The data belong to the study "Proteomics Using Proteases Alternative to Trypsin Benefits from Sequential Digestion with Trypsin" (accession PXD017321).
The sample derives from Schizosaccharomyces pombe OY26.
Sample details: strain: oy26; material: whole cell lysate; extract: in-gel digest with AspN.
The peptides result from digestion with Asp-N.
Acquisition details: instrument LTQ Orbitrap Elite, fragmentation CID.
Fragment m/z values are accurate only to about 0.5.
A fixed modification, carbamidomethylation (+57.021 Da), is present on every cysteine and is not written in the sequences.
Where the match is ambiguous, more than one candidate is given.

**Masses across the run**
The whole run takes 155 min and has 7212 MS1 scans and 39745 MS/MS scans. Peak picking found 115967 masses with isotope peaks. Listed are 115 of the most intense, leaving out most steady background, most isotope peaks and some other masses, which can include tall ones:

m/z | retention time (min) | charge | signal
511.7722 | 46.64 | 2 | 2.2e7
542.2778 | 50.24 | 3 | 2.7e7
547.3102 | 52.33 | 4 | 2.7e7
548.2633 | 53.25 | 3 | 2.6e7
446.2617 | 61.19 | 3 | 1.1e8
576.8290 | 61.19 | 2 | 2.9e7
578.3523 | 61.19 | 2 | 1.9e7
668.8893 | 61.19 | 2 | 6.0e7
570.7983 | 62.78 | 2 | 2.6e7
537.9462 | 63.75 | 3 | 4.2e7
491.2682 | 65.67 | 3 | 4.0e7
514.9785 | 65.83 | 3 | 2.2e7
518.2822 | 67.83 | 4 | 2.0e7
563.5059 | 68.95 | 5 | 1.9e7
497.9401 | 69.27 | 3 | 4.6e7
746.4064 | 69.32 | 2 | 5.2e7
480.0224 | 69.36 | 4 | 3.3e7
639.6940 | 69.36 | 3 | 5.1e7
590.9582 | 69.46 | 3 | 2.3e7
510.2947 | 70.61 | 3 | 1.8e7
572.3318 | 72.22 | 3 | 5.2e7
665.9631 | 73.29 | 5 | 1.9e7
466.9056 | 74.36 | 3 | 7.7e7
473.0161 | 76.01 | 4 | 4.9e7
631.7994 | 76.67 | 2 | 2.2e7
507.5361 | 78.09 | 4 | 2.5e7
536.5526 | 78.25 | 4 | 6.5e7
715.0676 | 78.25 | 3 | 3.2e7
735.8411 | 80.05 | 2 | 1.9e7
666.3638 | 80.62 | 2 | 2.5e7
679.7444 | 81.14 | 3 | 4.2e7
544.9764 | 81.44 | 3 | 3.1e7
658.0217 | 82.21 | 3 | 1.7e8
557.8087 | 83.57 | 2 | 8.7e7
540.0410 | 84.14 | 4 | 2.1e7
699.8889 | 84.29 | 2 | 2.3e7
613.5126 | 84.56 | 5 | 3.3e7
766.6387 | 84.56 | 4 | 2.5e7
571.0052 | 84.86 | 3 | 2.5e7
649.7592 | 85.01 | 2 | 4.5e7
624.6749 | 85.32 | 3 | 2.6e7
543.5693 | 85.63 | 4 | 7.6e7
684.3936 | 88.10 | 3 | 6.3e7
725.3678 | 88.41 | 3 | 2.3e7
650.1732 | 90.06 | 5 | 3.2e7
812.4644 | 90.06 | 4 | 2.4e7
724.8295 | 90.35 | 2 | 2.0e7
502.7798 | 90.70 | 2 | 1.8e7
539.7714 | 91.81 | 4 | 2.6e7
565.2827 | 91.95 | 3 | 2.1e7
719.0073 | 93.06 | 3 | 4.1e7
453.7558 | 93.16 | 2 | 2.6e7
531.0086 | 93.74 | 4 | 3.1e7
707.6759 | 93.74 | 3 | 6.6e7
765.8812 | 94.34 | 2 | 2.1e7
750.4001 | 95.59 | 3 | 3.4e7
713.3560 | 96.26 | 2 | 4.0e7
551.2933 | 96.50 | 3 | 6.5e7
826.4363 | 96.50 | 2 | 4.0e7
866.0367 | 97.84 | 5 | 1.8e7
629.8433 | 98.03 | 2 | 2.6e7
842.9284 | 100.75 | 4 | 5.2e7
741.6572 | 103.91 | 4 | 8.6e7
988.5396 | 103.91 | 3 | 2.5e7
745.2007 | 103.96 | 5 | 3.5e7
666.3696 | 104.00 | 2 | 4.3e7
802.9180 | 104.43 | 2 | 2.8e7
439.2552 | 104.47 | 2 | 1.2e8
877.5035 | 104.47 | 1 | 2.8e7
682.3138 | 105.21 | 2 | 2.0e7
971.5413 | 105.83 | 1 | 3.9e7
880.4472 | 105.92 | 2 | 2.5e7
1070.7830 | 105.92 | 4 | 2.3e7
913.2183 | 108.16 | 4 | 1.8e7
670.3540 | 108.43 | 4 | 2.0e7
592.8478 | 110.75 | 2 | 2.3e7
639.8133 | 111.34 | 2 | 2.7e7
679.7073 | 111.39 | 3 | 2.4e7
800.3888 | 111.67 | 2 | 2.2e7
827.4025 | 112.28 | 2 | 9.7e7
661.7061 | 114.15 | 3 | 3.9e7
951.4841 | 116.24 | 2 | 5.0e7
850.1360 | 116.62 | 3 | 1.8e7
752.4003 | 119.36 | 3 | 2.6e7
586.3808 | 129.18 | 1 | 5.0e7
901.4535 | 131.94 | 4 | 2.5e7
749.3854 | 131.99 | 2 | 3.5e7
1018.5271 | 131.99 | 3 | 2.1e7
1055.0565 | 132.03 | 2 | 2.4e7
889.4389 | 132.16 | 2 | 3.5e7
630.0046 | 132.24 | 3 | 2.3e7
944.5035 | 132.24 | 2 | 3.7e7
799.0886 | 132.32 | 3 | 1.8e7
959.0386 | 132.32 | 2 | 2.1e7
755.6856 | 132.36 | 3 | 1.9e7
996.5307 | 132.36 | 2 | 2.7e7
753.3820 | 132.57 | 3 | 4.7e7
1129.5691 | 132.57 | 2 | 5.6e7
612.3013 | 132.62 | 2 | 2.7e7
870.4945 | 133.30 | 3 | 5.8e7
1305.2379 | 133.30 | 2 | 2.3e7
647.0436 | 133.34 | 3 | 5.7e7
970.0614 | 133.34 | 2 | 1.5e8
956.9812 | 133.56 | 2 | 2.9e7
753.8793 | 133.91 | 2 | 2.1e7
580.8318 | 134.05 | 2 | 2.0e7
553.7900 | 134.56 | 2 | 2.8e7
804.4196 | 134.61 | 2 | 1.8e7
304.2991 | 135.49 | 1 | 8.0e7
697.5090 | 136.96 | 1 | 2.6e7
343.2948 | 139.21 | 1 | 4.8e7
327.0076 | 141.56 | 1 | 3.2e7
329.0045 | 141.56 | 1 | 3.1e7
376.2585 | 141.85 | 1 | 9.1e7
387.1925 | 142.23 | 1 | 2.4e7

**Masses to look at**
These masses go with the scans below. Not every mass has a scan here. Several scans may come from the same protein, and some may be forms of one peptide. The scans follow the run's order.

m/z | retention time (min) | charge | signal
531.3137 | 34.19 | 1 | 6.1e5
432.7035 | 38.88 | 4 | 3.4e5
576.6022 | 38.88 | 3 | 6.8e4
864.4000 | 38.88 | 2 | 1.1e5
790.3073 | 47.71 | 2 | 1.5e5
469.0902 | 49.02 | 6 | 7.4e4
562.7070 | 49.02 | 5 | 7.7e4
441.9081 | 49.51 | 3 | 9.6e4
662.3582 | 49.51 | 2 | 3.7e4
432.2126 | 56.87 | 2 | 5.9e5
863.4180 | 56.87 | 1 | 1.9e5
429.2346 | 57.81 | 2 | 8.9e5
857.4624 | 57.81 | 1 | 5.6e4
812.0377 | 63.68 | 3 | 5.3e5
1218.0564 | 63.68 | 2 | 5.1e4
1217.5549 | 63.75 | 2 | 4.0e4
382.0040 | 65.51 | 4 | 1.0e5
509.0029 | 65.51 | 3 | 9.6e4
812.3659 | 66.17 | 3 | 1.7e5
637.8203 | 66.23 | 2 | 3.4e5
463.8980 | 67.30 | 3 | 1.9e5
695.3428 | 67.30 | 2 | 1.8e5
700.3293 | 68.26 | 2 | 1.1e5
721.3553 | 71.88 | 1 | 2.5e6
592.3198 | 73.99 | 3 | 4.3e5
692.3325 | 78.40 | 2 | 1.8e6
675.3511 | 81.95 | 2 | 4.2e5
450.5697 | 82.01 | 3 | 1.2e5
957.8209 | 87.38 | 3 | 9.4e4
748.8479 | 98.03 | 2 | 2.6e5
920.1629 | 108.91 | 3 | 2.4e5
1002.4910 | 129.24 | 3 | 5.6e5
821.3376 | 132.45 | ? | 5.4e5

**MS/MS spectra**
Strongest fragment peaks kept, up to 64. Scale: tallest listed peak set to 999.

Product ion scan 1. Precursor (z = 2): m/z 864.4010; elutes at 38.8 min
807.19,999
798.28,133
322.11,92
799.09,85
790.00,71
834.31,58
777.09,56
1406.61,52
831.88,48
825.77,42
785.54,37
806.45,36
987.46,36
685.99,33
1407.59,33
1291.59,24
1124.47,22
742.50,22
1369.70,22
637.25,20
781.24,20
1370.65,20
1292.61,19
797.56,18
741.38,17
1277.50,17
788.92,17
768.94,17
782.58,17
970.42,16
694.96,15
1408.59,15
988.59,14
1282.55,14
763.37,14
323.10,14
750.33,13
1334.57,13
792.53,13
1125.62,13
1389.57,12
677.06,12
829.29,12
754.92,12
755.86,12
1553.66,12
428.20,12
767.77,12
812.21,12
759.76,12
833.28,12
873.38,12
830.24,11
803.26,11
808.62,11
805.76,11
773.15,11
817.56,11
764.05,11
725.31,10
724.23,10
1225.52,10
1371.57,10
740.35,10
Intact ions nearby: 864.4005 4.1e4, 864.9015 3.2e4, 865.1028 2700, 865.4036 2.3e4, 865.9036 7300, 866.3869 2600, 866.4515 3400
Peak labels:
y2	322.11
y5	742.50
y7	987.46
y8	1124.47
y11	1369.70
y13^2+	807.19
b12	1406.61
y13-H2O^2+ or y13-NH3^2+	798.28
y7 M+1	988.59
y8 M+1	1125.62
y11 M+1	1370.65
b12 M+1	1407.59
Peptide call: DSRSGTHNMYKEFR 99%
Source protein: Large ribosomal subunit protein eL20A (rpl2001, P0CT68)

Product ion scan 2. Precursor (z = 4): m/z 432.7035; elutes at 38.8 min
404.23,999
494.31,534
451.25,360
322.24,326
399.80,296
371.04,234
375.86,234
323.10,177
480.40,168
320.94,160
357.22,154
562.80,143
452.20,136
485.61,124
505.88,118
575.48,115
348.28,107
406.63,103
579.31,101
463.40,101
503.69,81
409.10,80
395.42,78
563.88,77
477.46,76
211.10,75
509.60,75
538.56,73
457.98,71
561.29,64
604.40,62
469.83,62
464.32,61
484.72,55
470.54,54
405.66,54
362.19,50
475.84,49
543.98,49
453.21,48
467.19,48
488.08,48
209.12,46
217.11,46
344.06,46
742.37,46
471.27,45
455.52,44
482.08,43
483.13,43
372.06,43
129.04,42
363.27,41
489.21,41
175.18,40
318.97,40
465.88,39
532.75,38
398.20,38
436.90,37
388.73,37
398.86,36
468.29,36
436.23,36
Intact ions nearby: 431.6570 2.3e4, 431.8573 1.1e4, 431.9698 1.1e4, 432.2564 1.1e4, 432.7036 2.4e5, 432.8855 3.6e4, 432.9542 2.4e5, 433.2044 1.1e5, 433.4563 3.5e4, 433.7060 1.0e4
Peak labels:
y2	322.24
y3	451.25
y4	579.31
y5	742.37
y7^2+	494.31
y8^2+	562.80
y8^3+	375.86
b7^2+	371.04
b10^2+	575.48
y3 M+1	452.20
Peptide call: DSRSGTHNMYKEFR 99%
Source protein: Large ribosomal subunit protein eL20A (rpl2001, P0CT68)

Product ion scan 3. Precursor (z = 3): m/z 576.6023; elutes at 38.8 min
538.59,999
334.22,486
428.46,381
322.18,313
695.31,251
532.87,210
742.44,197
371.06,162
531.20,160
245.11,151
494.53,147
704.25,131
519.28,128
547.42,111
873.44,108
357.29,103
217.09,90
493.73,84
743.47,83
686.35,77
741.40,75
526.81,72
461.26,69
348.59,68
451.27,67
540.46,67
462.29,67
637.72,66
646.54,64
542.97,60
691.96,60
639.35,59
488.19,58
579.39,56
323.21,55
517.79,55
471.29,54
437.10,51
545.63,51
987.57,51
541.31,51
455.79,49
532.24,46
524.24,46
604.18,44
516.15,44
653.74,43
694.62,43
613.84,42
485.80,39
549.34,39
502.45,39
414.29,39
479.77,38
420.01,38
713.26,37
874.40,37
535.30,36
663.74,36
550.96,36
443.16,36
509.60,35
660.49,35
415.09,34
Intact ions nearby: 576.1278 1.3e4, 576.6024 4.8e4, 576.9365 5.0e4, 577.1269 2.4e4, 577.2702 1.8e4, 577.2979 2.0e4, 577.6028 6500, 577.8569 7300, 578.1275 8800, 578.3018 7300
The same neutral mass as scan 2, at another charge and at about the same time. Shared peaks include that scan's b7^2+, y2, y3, y4, y5 and y7^2+.
Peak labels:
y2	322.18
y3	451.27
y4	579.39
y5	742.44
y6	873.44
y7	987.57
y7^2+	494.53
y13^3+	538.59
b7	741.40
b7^2+	371.06
b9^2+	493.73
b11^2+	639.35
b12^2+	704.25
b8^2+ or y10^3+	428.46
y5 M+1	743.47
y6 M+1	874.40
Peptide call: DSRSGTHNMYKEFR 99%
Source protein: Large ribosomal subunit protein eL20A (rpl2001, P0CT68)

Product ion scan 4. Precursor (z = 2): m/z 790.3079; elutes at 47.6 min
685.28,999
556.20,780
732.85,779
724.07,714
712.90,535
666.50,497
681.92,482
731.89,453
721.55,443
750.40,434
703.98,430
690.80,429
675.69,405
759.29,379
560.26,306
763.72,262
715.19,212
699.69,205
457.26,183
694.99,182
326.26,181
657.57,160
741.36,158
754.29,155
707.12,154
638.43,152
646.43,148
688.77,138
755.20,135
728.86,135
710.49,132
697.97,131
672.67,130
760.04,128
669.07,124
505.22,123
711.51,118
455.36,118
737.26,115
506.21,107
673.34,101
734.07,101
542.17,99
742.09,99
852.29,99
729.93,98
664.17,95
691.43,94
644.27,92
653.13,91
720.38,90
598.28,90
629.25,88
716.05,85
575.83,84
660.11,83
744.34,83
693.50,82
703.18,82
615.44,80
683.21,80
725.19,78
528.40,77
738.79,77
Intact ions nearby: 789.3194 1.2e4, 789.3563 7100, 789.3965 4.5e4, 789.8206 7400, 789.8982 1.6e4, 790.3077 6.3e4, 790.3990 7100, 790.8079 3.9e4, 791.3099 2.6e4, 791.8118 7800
Peak labels: none
Peptide call: none found

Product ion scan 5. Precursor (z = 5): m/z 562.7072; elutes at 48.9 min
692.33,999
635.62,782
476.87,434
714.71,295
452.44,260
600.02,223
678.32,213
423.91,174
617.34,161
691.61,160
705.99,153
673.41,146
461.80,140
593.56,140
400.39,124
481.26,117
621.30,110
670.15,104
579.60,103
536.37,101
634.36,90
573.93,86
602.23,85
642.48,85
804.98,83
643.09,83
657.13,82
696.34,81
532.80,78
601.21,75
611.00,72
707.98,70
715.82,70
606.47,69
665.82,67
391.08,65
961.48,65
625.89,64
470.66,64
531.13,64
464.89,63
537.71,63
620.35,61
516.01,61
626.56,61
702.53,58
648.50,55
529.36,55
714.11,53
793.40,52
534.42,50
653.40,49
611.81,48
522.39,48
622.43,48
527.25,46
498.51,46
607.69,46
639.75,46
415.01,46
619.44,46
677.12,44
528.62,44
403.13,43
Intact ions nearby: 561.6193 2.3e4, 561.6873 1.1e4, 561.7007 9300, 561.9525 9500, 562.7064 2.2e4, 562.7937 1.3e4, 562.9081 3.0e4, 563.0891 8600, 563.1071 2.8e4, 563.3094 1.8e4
Peak labels:
y5	619.44
y7	793.40
y9	961.48
y9^2+	481.26
y12^2+	665.82
y13^2+	714.71
y13^3+	476.87
b10^2+	600.02
b11^2+	635.62
b12^2+	692.33
b12^3+	461.80
b15^3+	579.60
b16^3+	617.34
b5-NH3	527.25
y5-NH3 or y11^2+	602.23
Peptide call: DSNARLRTFHAIPKQLPASSTQKKD 99%
Source protein: MICOS complex subunit mic10 (mic10, Q9HFF0)

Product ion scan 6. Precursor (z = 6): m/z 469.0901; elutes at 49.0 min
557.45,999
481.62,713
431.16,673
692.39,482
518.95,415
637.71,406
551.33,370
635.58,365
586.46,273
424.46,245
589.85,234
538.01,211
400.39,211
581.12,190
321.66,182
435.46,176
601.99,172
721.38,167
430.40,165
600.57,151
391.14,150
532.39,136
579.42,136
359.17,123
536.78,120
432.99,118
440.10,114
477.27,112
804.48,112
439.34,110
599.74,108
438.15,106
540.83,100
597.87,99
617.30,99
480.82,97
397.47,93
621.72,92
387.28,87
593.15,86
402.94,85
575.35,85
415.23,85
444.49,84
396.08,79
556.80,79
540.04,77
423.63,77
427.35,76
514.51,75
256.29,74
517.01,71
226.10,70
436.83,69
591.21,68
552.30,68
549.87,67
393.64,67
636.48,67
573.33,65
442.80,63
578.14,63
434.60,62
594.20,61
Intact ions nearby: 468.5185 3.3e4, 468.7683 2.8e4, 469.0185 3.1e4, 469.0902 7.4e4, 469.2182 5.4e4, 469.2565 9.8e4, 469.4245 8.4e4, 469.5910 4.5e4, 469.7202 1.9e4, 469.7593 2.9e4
Peak labels:
y9^2+	481.62
y11^2+	601.99
y12^3+	444.49
b11^2+	635.58
b14^2+	804.48
y10^2+ or y15^3+	538.01
Peptide call: DSNARLRTFHAIPKQLPASSTQKKD 90%
Source protein: MICOS complex subunit mic10 (mic10, Q9HFF0)

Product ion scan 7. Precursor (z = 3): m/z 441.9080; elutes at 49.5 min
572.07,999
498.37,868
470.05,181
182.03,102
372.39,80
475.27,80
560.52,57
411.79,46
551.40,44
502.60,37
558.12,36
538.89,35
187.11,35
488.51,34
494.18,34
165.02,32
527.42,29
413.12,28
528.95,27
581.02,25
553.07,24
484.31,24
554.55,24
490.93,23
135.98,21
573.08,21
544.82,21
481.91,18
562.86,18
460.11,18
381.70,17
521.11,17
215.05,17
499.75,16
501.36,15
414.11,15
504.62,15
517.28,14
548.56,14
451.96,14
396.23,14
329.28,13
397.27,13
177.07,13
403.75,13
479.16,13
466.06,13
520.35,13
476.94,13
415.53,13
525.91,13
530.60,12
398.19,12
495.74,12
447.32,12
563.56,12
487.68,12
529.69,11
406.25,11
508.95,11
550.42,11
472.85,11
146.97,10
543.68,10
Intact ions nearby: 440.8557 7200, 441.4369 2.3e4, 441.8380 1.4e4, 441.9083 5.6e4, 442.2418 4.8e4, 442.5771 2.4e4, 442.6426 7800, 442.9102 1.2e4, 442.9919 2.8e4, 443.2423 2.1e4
Peak labels:
y1	182.03
y9^2+	560.52
b9^2+	498.37
b10^2+	572.07
y3-NH3	475.27
b2-H2O	187.11
b4-H2O	372.39
immonium Y	135.98
Peptide call: GFGKKKVSYFY 85%
Source protein: Histone deacetylase clr6 (clr6, O59702)

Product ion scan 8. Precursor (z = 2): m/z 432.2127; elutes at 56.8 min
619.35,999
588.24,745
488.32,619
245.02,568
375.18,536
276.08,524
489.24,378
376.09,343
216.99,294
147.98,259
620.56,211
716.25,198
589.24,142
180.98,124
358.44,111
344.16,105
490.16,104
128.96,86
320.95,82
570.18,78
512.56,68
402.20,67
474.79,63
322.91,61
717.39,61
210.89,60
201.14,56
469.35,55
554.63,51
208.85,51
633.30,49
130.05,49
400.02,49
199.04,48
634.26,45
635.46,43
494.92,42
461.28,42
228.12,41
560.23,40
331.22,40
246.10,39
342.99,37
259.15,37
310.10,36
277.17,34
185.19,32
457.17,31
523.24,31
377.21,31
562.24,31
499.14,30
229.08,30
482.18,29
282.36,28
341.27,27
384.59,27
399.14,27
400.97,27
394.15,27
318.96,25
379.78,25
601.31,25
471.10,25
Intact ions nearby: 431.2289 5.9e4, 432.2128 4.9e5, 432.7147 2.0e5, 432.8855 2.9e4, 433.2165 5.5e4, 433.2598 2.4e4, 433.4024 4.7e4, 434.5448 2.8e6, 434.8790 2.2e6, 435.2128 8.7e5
Peak labels:
y1	147.98
y2	276.08
y3	375.18
y4	488.32
y5	619.35
b2	245.02
b5	588.24
b6	716.25
y5-H2O	601.31
b5-H2O	570.18
a2	216.99
b5 M+1	589.24
b6 M+1	717.39
Peptide call: DEMLVKE 99%
Source protein: Adenylosuccinate synthetase (ade2, Q02787)

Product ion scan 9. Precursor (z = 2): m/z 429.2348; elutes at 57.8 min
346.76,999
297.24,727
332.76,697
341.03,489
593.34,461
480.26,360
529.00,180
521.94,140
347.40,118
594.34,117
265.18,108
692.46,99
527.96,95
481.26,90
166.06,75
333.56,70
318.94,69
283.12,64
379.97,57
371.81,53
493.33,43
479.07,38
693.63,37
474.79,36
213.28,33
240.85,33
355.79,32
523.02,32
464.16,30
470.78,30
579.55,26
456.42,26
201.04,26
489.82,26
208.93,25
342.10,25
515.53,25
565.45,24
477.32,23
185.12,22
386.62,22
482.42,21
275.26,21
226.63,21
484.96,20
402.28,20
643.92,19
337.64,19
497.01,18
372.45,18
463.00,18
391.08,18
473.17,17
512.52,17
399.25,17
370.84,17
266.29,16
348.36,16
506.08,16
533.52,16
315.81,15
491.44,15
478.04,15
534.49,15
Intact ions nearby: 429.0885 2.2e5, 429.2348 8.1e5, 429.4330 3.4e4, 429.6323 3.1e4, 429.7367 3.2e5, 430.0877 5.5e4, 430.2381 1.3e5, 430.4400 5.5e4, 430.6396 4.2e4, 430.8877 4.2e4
Peak labels:
y1	166.06
y2	265.18
b4	480.26
b5	593.34
b5^2+	297.24
b6	692.46
b6^2+	346.76
b4 M+1	481.26
b5 M+1	594.34
b6 M+1	693.63
Peptide call: DRAHLVF 90%
Source protein: Adenylosuccinate synthetase (ade2, Q02787)

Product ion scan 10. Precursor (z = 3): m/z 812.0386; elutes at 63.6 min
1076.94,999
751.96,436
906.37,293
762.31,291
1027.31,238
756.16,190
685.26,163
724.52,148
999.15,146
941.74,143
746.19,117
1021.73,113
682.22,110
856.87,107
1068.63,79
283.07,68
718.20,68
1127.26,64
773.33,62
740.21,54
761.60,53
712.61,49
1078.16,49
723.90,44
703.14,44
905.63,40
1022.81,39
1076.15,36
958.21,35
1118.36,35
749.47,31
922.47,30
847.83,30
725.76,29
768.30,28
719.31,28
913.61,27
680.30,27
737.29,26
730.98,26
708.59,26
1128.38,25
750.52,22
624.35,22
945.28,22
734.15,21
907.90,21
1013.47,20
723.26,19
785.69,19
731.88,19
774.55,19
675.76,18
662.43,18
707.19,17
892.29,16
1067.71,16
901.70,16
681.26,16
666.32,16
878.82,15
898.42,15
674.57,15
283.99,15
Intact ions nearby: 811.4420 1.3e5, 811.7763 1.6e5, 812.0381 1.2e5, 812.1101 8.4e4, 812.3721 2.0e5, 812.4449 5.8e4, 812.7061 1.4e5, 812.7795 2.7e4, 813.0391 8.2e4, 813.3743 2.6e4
Peak labels:
y2	283.07
y6	624.35
b6	762.31
b10	1118.36
b14^2+	749.47
b16^2+	856.87
b17^2+	906.37
b18^2+	941.74
b20^2+	1027.31
b20^3+	685.26
b21^2+	1076.94
b22^2+	1127.26
b22^3+	751.96
y20-H2O^2+	1021.73
Peptide call: DVCARCQGGNNAGHTIVANGVTY 99%
Source protein: Adenylosuccinate synthetase (ade2, Q02787)

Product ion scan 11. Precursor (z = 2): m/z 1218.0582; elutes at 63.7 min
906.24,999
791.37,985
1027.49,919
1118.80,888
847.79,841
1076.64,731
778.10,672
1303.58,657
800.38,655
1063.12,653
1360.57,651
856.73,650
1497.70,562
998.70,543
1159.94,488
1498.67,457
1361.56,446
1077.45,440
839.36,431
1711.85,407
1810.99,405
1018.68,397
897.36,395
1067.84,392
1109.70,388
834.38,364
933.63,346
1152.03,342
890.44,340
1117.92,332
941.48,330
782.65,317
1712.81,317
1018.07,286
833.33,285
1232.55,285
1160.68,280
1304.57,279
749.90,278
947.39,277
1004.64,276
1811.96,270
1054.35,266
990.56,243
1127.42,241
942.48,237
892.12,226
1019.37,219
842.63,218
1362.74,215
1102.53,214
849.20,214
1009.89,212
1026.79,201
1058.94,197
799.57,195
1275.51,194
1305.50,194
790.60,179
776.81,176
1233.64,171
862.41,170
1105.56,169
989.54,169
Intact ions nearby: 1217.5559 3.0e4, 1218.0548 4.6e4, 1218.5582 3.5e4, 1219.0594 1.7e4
Peak labels:
b7	890.44
b8	947.39
b9	1004.64
b11	1232.55
b12	1303.58
b13	1360.57
b14	1497.70
b16	1711.85
b17	1810.99
b17^2+	906.24
b19^2+	998.70
a7	862.41
b11 M+1	1233.64
b12 M+1	1304.57
b13 M+1	1361.56
b14 M+1	1498.67
b16 M+1	1712.81
b17 M+1	1811.96
Peptide call: DVCARCQGGNNAGHTIVANGVTY selected as M+1 90%
Source protein: Adenylosuccinate synthetase (ade2, Q02787)

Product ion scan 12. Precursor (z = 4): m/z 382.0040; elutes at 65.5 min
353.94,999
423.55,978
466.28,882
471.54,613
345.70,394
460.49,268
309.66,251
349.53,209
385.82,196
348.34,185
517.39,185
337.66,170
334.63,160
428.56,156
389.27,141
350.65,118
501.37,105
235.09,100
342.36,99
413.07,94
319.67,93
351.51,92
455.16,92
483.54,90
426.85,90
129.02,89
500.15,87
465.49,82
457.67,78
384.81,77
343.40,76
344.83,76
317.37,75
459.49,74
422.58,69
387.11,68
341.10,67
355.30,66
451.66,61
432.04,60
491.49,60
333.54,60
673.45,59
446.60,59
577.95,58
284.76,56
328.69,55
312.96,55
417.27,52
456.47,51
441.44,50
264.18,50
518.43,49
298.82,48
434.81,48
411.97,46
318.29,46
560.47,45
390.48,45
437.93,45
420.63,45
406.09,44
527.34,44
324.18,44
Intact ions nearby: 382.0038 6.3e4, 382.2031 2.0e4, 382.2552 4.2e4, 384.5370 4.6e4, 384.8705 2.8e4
Peak labels:
y3	389.27
y4	517.39
y6	673.45
y6^2+	337.66
y9^2+	500.15
y10^2+	577.95
y10^3+	385.82
y11^3+	423.55
y12^3+	466.28
b4	527.34
b7^2+	426.85
b8^2+	455.16
b12^3+	465.49
y4 M+1	518.43
Peptide call: (ac)-SKIRILVGVKRTL 99%
Source protein: Probable electron transfer flavoprotein subunit beta (SPAC1805.02c, Q9UTH2)

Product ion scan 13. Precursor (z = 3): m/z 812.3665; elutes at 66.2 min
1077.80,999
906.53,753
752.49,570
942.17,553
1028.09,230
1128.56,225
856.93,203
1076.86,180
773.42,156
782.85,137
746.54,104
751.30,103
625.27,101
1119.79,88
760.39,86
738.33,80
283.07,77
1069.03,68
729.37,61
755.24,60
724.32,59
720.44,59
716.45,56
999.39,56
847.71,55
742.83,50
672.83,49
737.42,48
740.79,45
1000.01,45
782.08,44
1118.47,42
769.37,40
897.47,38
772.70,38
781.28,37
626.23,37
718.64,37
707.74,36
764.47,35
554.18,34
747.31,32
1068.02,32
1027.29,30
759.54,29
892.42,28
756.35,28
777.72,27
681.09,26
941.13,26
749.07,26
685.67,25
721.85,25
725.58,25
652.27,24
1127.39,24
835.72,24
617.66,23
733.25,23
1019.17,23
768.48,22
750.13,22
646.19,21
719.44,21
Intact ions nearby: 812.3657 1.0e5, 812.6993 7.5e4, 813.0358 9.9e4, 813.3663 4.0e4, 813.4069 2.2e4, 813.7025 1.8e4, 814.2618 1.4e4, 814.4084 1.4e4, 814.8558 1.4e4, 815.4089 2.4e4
Peak labels:
y2	283.07
y5	554.18
y6	625.27
y7	724.32
y14^2+	716.45
y16^2+	773.42
b10	1118.47
b12^2+	652.27
b21^2+	1076.86
b22^3+	752.49
y6 M+1	626.23
Peptide call: DVCARCQGGNNAGHTIVAN(deam)GVTY 40%; DVCARCQGGNN(deam)AGHTIVANGVTY 20%; DVCARCQGGN(deam)NAGHTIVANGVTY 10%
Same sequence; the site is what is uncertain.
Source protein: Adenylosuccinate synthetase (ade2, Q02787), if the peptide is right

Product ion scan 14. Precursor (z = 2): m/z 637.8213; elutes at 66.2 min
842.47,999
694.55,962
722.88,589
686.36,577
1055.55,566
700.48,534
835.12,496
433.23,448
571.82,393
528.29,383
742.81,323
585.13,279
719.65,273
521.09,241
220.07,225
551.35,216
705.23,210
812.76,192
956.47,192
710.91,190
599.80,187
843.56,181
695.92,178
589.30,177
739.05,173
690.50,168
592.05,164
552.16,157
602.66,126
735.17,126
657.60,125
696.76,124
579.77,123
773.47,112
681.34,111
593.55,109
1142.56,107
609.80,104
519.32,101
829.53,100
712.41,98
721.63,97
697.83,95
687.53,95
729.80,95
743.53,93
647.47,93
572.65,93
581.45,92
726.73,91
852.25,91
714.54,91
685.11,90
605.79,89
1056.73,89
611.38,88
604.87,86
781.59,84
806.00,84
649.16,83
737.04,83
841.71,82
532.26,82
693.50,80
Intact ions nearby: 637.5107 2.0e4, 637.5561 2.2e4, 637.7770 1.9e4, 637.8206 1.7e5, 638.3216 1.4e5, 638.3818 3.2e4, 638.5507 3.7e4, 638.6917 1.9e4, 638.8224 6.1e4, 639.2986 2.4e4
Peak labels:
y2	220.07
y4	433.23
y5	532.26
y6	589.30
y11^2+	581.45
b6	686.36
b8	842.47
b9	956.47
b10	1055.55
b10^2+	528.29
b11	1142.56
b11^2+	571.82
b6 M+1	687.53
b8 M+1	843.56
b10 M+1	1056.73
Peptide call: (ac)-ASVRETGVNVSN 99%
Source protein: Adenylosuccinate synthetase (ade2, Q02787)

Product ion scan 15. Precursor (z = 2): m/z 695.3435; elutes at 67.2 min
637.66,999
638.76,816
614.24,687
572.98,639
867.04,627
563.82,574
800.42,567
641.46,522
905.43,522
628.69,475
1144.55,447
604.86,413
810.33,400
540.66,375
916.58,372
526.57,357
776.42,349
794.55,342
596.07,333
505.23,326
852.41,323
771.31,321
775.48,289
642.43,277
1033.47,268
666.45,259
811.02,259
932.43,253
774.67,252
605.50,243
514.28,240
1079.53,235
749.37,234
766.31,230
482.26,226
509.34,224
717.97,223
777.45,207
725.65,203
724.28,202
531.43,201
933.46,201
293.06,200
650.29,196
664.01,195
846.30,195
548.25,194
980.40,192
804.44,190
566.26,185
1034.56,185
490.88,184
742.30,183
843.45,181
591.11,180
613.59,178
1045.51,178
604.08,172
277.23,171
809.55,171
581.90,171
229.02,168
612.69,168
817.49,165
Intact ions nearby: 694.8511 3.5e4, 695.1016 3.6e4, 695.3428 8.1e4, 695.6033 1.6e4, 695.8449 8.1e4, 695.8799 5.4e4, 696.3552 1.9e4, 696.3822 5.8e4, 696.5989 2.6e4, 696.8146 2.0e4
Peak labels:
y6	749.37
y7	905.43
y8	1033.47
b2	229.02
b5	641.46
b6	804.44
b8	932.43
b9	1079.53
b10^2+	604.86
y2-H2O	293.06
b7-H2O	843.45
b5 M+1	642.43
y8 M+1	1034.56
Peptide call: DLQKRYGAFEY 99%
Source protein: Adenylosuccinate synthetase (ade2, Q02787)

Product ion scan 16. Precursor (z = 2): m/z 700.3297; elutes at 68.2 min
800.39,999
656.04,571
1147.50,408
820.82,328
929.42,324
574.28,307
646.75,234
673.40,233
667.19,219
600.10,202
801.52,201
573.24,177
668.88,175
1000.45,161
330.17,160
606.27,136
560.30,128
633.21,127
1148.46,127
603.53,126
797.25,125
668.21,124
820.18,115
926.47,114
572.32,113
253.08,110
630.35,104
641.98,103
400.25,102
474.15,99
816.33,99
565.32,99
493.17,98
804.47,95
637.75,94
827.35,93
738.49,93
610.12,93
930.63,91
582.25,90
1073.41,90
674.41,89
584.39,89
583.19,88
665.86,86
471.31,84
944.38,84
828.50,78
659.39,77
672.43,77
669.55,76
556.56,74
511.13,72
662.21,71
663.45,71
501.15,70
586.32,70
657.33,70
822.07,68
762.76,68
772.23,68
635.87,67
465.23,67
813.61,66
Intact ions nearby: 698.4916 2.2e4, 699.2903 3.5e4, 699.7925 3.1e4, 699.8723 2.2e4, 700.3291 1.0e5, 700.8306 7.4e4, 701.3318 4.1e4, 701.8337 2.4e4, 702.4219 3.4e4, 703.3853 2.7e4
Peak labels:
y2	253.08
y3	400.25
y5	600.10
y8	827.35
y9	926.47
b4	474.15
b5	573.24
b6	630.35
b8	800.39
b9	929.42
b9^2+	465.23
b10	1000.45
b11	1147.50
b11^2+	574.28
b12^2+	656.04
b8 M+1	801.52
b11 M+1	1148.46
Peptide call: DTTRVGAVEAM(ox)YA 99%
Source protein: Large ribosomal subunit protein eL20A (rpl2001, P0CT68)

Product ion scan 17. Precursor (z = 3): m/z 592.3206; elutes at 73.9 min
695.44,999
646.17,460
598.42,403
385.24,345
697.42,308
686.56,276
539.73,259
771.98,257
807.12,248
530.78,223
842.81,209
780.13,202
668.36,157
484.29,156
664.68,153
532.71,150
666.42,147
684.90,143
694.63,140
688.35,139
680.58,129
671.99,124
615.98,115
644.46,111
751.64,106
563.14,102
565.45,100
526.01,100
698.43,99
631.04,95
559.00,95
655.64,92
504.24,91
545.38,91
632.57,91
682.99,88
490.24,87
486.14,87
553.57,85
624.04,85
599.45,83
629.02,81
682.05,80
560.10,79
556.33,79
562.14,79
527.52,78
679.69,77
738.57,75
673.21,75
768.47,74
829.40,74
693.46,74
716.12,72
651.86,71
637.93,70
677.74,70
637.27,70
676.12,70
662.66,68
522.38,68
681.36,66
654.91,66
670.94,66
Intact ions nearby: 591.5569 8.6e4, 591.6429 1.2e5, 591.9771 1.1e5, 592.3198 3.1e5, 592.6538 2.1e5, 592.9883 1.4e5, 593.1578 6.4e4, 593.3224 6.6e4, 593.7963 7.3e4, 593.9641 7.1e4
Peak labels:
y3	385.24
y4	484.29
y5	598.42
y6	697.42
y7	768.47
y11^2+	615.98
y12^2+	666.42
y14^2+	751.64
y15^2+	780.13
b6	545.38
b10^2+	504.24
b11^2+	539.73
b13^2+	646.17
y5 M+1	599.45
y6 M+1	698.43
Peptide call: DTGIGTGKNYAVNVPLR 99%
Source protein: Histone deacetylase clr6 (clr6, O59702)

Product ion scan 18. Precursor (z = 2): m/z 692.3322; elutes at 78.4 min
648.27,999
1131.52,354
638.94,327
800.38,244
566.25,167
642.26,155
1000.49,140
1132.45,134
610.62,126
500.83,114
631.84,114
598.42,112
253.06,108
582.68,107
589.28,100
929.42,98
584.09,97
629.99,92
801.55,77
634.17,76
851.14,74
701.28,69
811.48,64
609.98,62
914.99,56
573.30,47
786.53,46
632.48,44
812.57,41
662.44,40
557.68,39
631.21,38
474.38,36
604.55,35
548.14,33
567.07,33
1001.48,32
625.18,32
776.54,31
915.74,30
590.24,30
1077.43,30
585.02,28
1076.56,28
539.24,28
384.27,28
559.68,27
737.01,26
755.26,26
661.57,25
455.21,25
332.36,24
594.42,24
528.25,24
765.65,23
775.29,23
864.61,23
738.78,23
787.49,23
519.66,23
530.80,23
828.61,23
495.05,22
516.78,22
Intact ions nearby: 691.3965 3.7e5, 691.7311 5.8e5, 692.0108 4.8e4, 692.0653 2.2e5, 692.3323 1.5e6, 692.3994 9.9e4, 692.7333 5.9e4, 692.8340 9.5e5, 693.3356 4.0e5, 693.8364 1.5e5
Compared with scan 16, the neutral mass is about 16.00 Da lighter. The peaks in common include scan 16's b5, b8, b9, b10 and y2. Moved by the same mass, divided by the ion's charge: that scan's b11 to 1131.52, b12^2+ to 648.27, y3 to 384.27, y5 to 584.09.
Peak labels:
y2	253.06
y3	384.27
y4	455.21
y5	584.09
b5	573.30
b7	701.28
b8	800.38
b9	929.42
b10	1000.49
b10^2+	500.83
b11	1131.52
b12^2+	648.27
b12-H2O^2+	638.94
b11^2+ or y5-H2O	566.25
y5 M+1	585.02
b8 M+1	801.55
b10 M+1	1001.48
b11 M+1	1132.45
Peptide call: DTTRVGAVEAMYA 99%
Source protein: Large ribosomal subunit protein eL20A (rpl2001, P0CT68)

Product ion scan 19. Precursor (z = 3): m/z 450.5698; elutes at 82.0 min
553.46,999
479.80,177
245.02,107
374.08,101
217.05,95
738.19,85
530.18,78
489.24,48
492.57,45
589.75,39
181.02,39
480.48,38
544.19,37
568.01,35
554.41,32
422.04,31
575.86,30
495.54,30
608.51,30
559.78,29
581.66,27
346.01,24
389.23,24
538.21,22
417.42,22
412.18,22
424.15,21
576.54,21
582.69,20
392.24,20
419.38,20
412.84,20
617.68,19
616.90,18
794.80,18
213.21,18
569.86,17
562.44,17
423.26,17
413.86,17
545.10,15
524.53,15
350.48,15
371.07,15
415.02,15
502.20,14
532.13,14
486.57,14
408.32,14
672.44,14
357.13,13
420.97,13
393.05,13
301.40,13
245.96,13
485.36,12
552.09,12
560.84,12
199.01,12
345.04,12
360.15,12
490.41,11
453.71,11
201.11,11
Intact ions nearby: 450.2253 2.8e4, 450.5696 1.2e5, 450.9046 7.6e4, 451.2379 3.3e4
Peak labels:
y4	489.24
y8^2+	479.80
y9^2+	553.46
b2	245.02
b3	392.24
b9^2+	559.78
b3-H2O	374.08
a2	217.05
y4 M+1	490.41
Peptide call: DEFVKELEKNV 99%
Source protein: ATP synthase subunit e, mitochondrial (tim11, Q9URV6)

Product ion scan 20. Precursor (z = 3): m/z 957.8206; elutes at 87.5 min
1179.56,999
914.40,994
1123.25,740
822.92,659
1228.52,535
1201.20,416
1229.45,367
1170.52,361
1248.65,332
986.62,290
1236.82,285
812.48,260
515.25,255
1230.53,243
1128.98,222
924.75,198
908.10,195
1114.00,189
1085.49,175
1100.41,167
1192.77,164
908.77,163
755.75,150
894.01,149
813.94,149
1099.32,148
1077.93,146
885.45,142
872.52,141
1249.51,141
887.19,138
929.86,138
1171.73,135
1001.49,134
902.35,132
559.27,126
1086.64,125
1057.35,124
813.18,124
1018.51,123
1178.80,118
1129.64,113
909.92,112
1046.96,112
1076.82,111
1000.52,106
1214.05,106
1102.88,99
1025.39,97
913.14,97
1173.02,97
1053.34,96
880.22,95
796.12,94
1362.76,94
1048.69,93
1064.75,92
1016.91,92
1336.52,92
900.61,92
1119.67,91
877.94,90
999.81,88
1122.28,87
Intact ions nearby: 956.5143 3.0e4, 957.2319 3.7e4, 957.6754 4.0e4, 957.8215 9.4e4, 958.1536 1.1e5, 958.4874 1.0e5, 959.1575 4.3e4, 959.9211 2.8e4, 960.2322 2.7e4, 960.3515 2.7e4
Peak labels:
y5	515.25
y8	872.52
y9	986.62
y10	1085.49
y11	1248.65
y15^2+	822.92
b10	1001.49
b11	1100.41
b12	1228.52
b15^2+	755.75
b16^2+	812.48
b17^2+	894.01
b19^2+	1000.52
b20^2+	1064.75
b21^2+	1128.98
b22^2+	1179.56
b26^3+	914.40
b21-H2O^2+	1119.67
b22-H2O^2+ or b22-NH3^2+	1170.52
y10 M+1	1086.64
b12 M+1	1229.45
y11 M+1	1249.51
Peptide call: DDGLAGVGCRVQPGQIYVNKQTPTNAL 99%
Source protein: DNA-directed RNA polymerase III subunit RPC2 (rpc2, Q10233)

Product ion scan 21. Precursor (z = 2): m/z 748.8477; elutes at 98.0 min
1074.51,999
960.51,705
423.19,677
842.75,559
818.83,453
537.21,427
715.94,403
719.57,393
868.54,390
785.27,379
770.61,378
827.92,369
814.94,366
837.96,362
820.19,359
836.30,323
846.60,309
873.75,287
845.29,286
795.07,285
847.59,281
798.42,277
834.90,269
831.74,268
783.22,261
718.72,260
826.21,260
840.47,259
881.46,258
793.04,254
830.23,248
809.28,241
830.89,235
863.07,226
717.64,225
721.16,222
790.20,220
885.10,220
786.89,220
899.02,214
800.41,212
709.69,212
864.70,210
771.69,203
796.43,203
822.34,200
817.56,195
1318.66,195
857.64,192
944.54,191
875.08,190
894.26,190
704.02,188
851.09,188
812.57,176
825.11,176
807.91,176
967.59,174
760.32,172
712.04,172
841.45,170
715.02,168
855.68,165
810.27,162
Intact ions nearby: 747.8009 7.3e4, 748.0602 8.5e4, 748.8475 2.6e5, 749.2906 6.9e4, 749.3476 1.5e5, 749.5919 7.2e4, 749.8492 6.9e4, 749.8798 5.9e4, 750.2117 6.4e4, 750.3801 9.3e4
Peak labels:
y3	423.19
y4	537.21
y7	868.54
b7	760.32
b9	960.51
b10	1074.51
b12	1318.66
Peptide call: DLSGQKMSINPFC 99%
Source protein: Probable electron transfer flavoprotein subunit beta (SPAC1805.02c, Q9UTH2)

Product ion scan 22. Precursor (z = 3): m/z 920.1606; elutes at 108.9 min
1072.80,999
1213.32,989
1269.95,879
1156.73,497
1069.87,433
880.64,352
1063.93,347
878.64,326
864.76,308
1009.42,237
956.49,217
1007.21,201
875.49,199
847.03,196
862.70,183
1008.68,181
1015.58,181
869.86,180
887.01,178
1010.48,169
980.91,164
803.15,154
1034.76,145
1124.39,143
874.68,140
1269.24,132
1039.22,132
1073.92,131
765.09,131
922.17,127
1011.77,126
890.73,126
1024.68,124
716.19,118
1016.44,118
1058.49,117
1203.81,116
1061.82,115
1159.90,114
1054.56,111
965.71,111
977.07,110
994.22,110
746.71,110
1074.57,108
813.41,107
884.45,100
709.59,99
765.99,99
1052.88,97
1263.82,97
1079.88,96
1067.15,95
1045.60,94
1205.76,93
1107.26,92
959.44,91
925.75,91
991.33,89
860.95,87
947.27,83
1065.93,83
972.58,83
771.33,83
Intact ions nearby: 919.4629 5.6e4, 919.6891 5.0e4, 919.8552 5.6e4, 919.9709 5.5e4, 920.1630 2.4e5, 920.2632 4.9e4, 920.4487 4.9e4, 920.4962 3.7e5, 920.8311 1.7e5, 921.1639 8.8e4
Peak labels:
b9	1054.56
b16^2+	878.64
b17^2+	922.17
b18^2+	965.71
b20^2+	1072.80
b22^2+	1156.73
b23^2+	1213.32
b24^2+	1269.95
b25^3+	880.64
Peptide call: DKVIVTREIDGGEETLSSTLPAIITT 90%
Source protein: Probable electron transfer flavoprotein subunit beta (SPAC1805.02c, Q9UTH2)

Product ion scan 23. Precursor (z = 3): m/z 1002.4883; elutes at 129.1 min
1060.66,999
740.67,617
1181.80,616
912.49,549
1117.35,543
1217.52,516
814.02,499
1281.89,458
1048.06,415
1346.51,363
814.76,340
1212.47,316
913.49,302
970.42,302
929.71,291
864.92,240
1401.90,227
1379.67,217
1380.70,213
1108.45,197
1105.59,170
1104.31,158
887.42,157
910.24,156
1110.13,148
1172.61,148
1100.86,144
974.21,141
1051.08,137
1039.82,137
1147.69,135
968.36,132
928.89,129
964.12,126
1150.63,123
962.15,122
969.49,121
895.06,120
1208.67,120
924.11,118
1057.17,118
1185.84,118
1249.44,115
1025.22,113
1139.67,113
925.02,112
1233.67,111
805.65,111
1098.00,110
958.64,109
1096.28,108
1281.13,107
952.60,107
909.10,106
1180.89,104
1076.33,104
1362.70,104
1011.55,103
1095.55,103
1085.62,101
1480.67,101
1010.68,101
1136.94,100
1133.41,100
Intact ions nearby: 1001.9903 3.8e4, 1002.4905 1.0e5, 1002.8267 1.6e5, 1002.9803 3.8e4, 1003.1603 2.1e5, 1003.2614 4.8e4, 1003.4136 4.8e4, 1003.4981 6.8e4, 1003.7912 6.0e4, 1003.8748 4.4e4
Peak labels:
y8	912.49
y9	1011.55
y10	1139.67
y13^2+	740.67
y14^2+	814.02
y17^2+	1010.68
y22^2+	1281.13
b8	887.42
b12	1379.67
b19^2+	1096.28
y8 M+1	913.49
b12 M+1	1380.70
Peptide call: DSLEEAEIVYETFPGWKVPTTGITHW 99%
Source protein: Adenylosuccinate synthetase (ade2, Q02787)

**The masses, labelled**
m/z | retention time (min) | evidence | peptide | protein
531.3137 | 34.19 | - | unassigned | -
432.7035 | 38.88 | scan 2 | DSRSGTHNMYKEFR | rpl2001
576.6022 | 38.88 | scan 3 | DSRSGTHNMYKEFR | rpl2001
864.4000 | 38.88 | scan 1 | DSRSGTHNMYKEFR | rpl2001
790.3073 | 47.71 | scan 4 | unassigned | -
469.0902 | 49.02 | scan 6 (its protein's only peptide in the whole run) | DSNARLRTFHAIPKQLPASSTQKKD | mic10 (rests on one peptide)
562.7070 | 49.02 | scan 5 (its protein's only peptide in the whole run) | DSNARLRTFHAIPKQLPASSTQKKD | mic10 (rests on one peptide)
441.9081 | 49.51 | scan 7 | GFGKKKVSYFY | clr6
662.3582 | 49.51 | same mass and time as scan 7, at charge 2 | GFGKKKVSYFY | clr6
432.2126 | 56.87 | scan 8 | DEMLVKE | ade2
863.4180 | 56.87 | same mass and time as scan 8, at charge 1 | DEMLVKE | ade2
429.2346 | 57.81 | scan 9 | DRAHLVF | ade2
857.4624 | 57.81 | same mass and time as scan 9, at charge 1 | DRAHLVF | ade2
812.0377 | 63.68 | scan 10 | DVCARCQGGNNAGHTIVANGVTY | ade2
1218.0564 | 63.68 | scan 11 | DVCARCQGGNNAGHTIVANGVTY selected as M+1 | ade2
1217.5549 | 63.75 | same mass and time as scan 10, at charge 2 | DVCARCQGGNNAGHTIVANGVTY | ade2
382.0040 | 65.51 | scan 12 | (ac)-SKIRILVGVKRTL | SPAC1805.02c
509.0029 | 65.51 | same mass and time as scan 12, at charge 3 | (ac)-SKIRILVGVKRTL | SPAC1805.02c
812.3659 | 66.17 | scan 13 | DVCARCQGGNNAGHTIVAN(deam)GVTY (only a guess) | ade2, if the peptide is right
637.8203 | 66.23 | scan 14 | (ac)-ASVRETGVNVSN | ade2
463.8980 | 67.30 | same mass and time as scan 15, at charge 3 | DLQKRYGAFEY | ade2
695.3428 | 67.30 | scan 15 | DLQKRYGAFEY | ade2
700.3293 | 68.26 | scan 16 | DTTRVGAVEAM(ox)YA | rpl2001
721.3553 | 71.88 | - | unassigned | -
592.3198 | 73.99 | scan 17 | DTGIGTGKNYAVNVPLR | clr6
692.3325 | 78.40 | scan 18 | DTTRVGAVEAMYA | rpl2001
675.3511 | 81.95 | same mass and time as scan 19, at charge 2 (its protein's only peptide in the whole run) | DEFVKELEKNV | tim11 (rests on one peptide)
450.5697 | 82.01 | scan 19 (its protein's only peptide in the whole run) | DEFVKELEKNV | tim11 (rests on one peptide)
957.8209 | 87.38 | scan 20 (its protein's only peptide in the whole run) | DDGLAGVGCRVQPGQIYVNKQTPTNAL | rpc2 (rests on one peptide)
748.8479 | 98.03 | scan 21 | DLSGQKMSINPFC | SPAC1805.02c
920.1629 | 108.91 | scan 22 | DKVIVTREIDGGEETLSSTLPAIITT | SPAC1805.02c
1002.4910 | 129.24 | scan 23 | DSLEEAEIVYETFPGWKVPTTGITHW | ade2
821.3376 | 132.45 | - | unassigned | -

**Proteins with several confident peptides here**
- Scans 1, 2, 3, 16 and 18: 2 peptides of Large ribosomal subunit protein eL20A (rpl2001, P0CT68). These scans cover residues 81-107 of its 176 residues.
- Scans 7 and 17: 2 peptides of Histone deacetylase clr6 (clr6, O59702). These scans cover residues 2-12 and 210-226 of its 405 residues.
- Scans 8, 9, 10, 11, 14, 15 and 23: 6 peptides of Adenylosuccinate synthetase (ade2, Q02787). These scans cover residues 2-13, 41-63, 114-120, 180-190, 371-396 and 428-434 of its 434 residues. Scan 13 may belong here too.
- Scans 12, 21 and 22: 3 peptides of Probable electron transfer flavoprotein subunit beta (SPAC1805.02c, Q9UTH2). These scans cover residues 2-14, 30-42 and 157-182 of its 254 residues.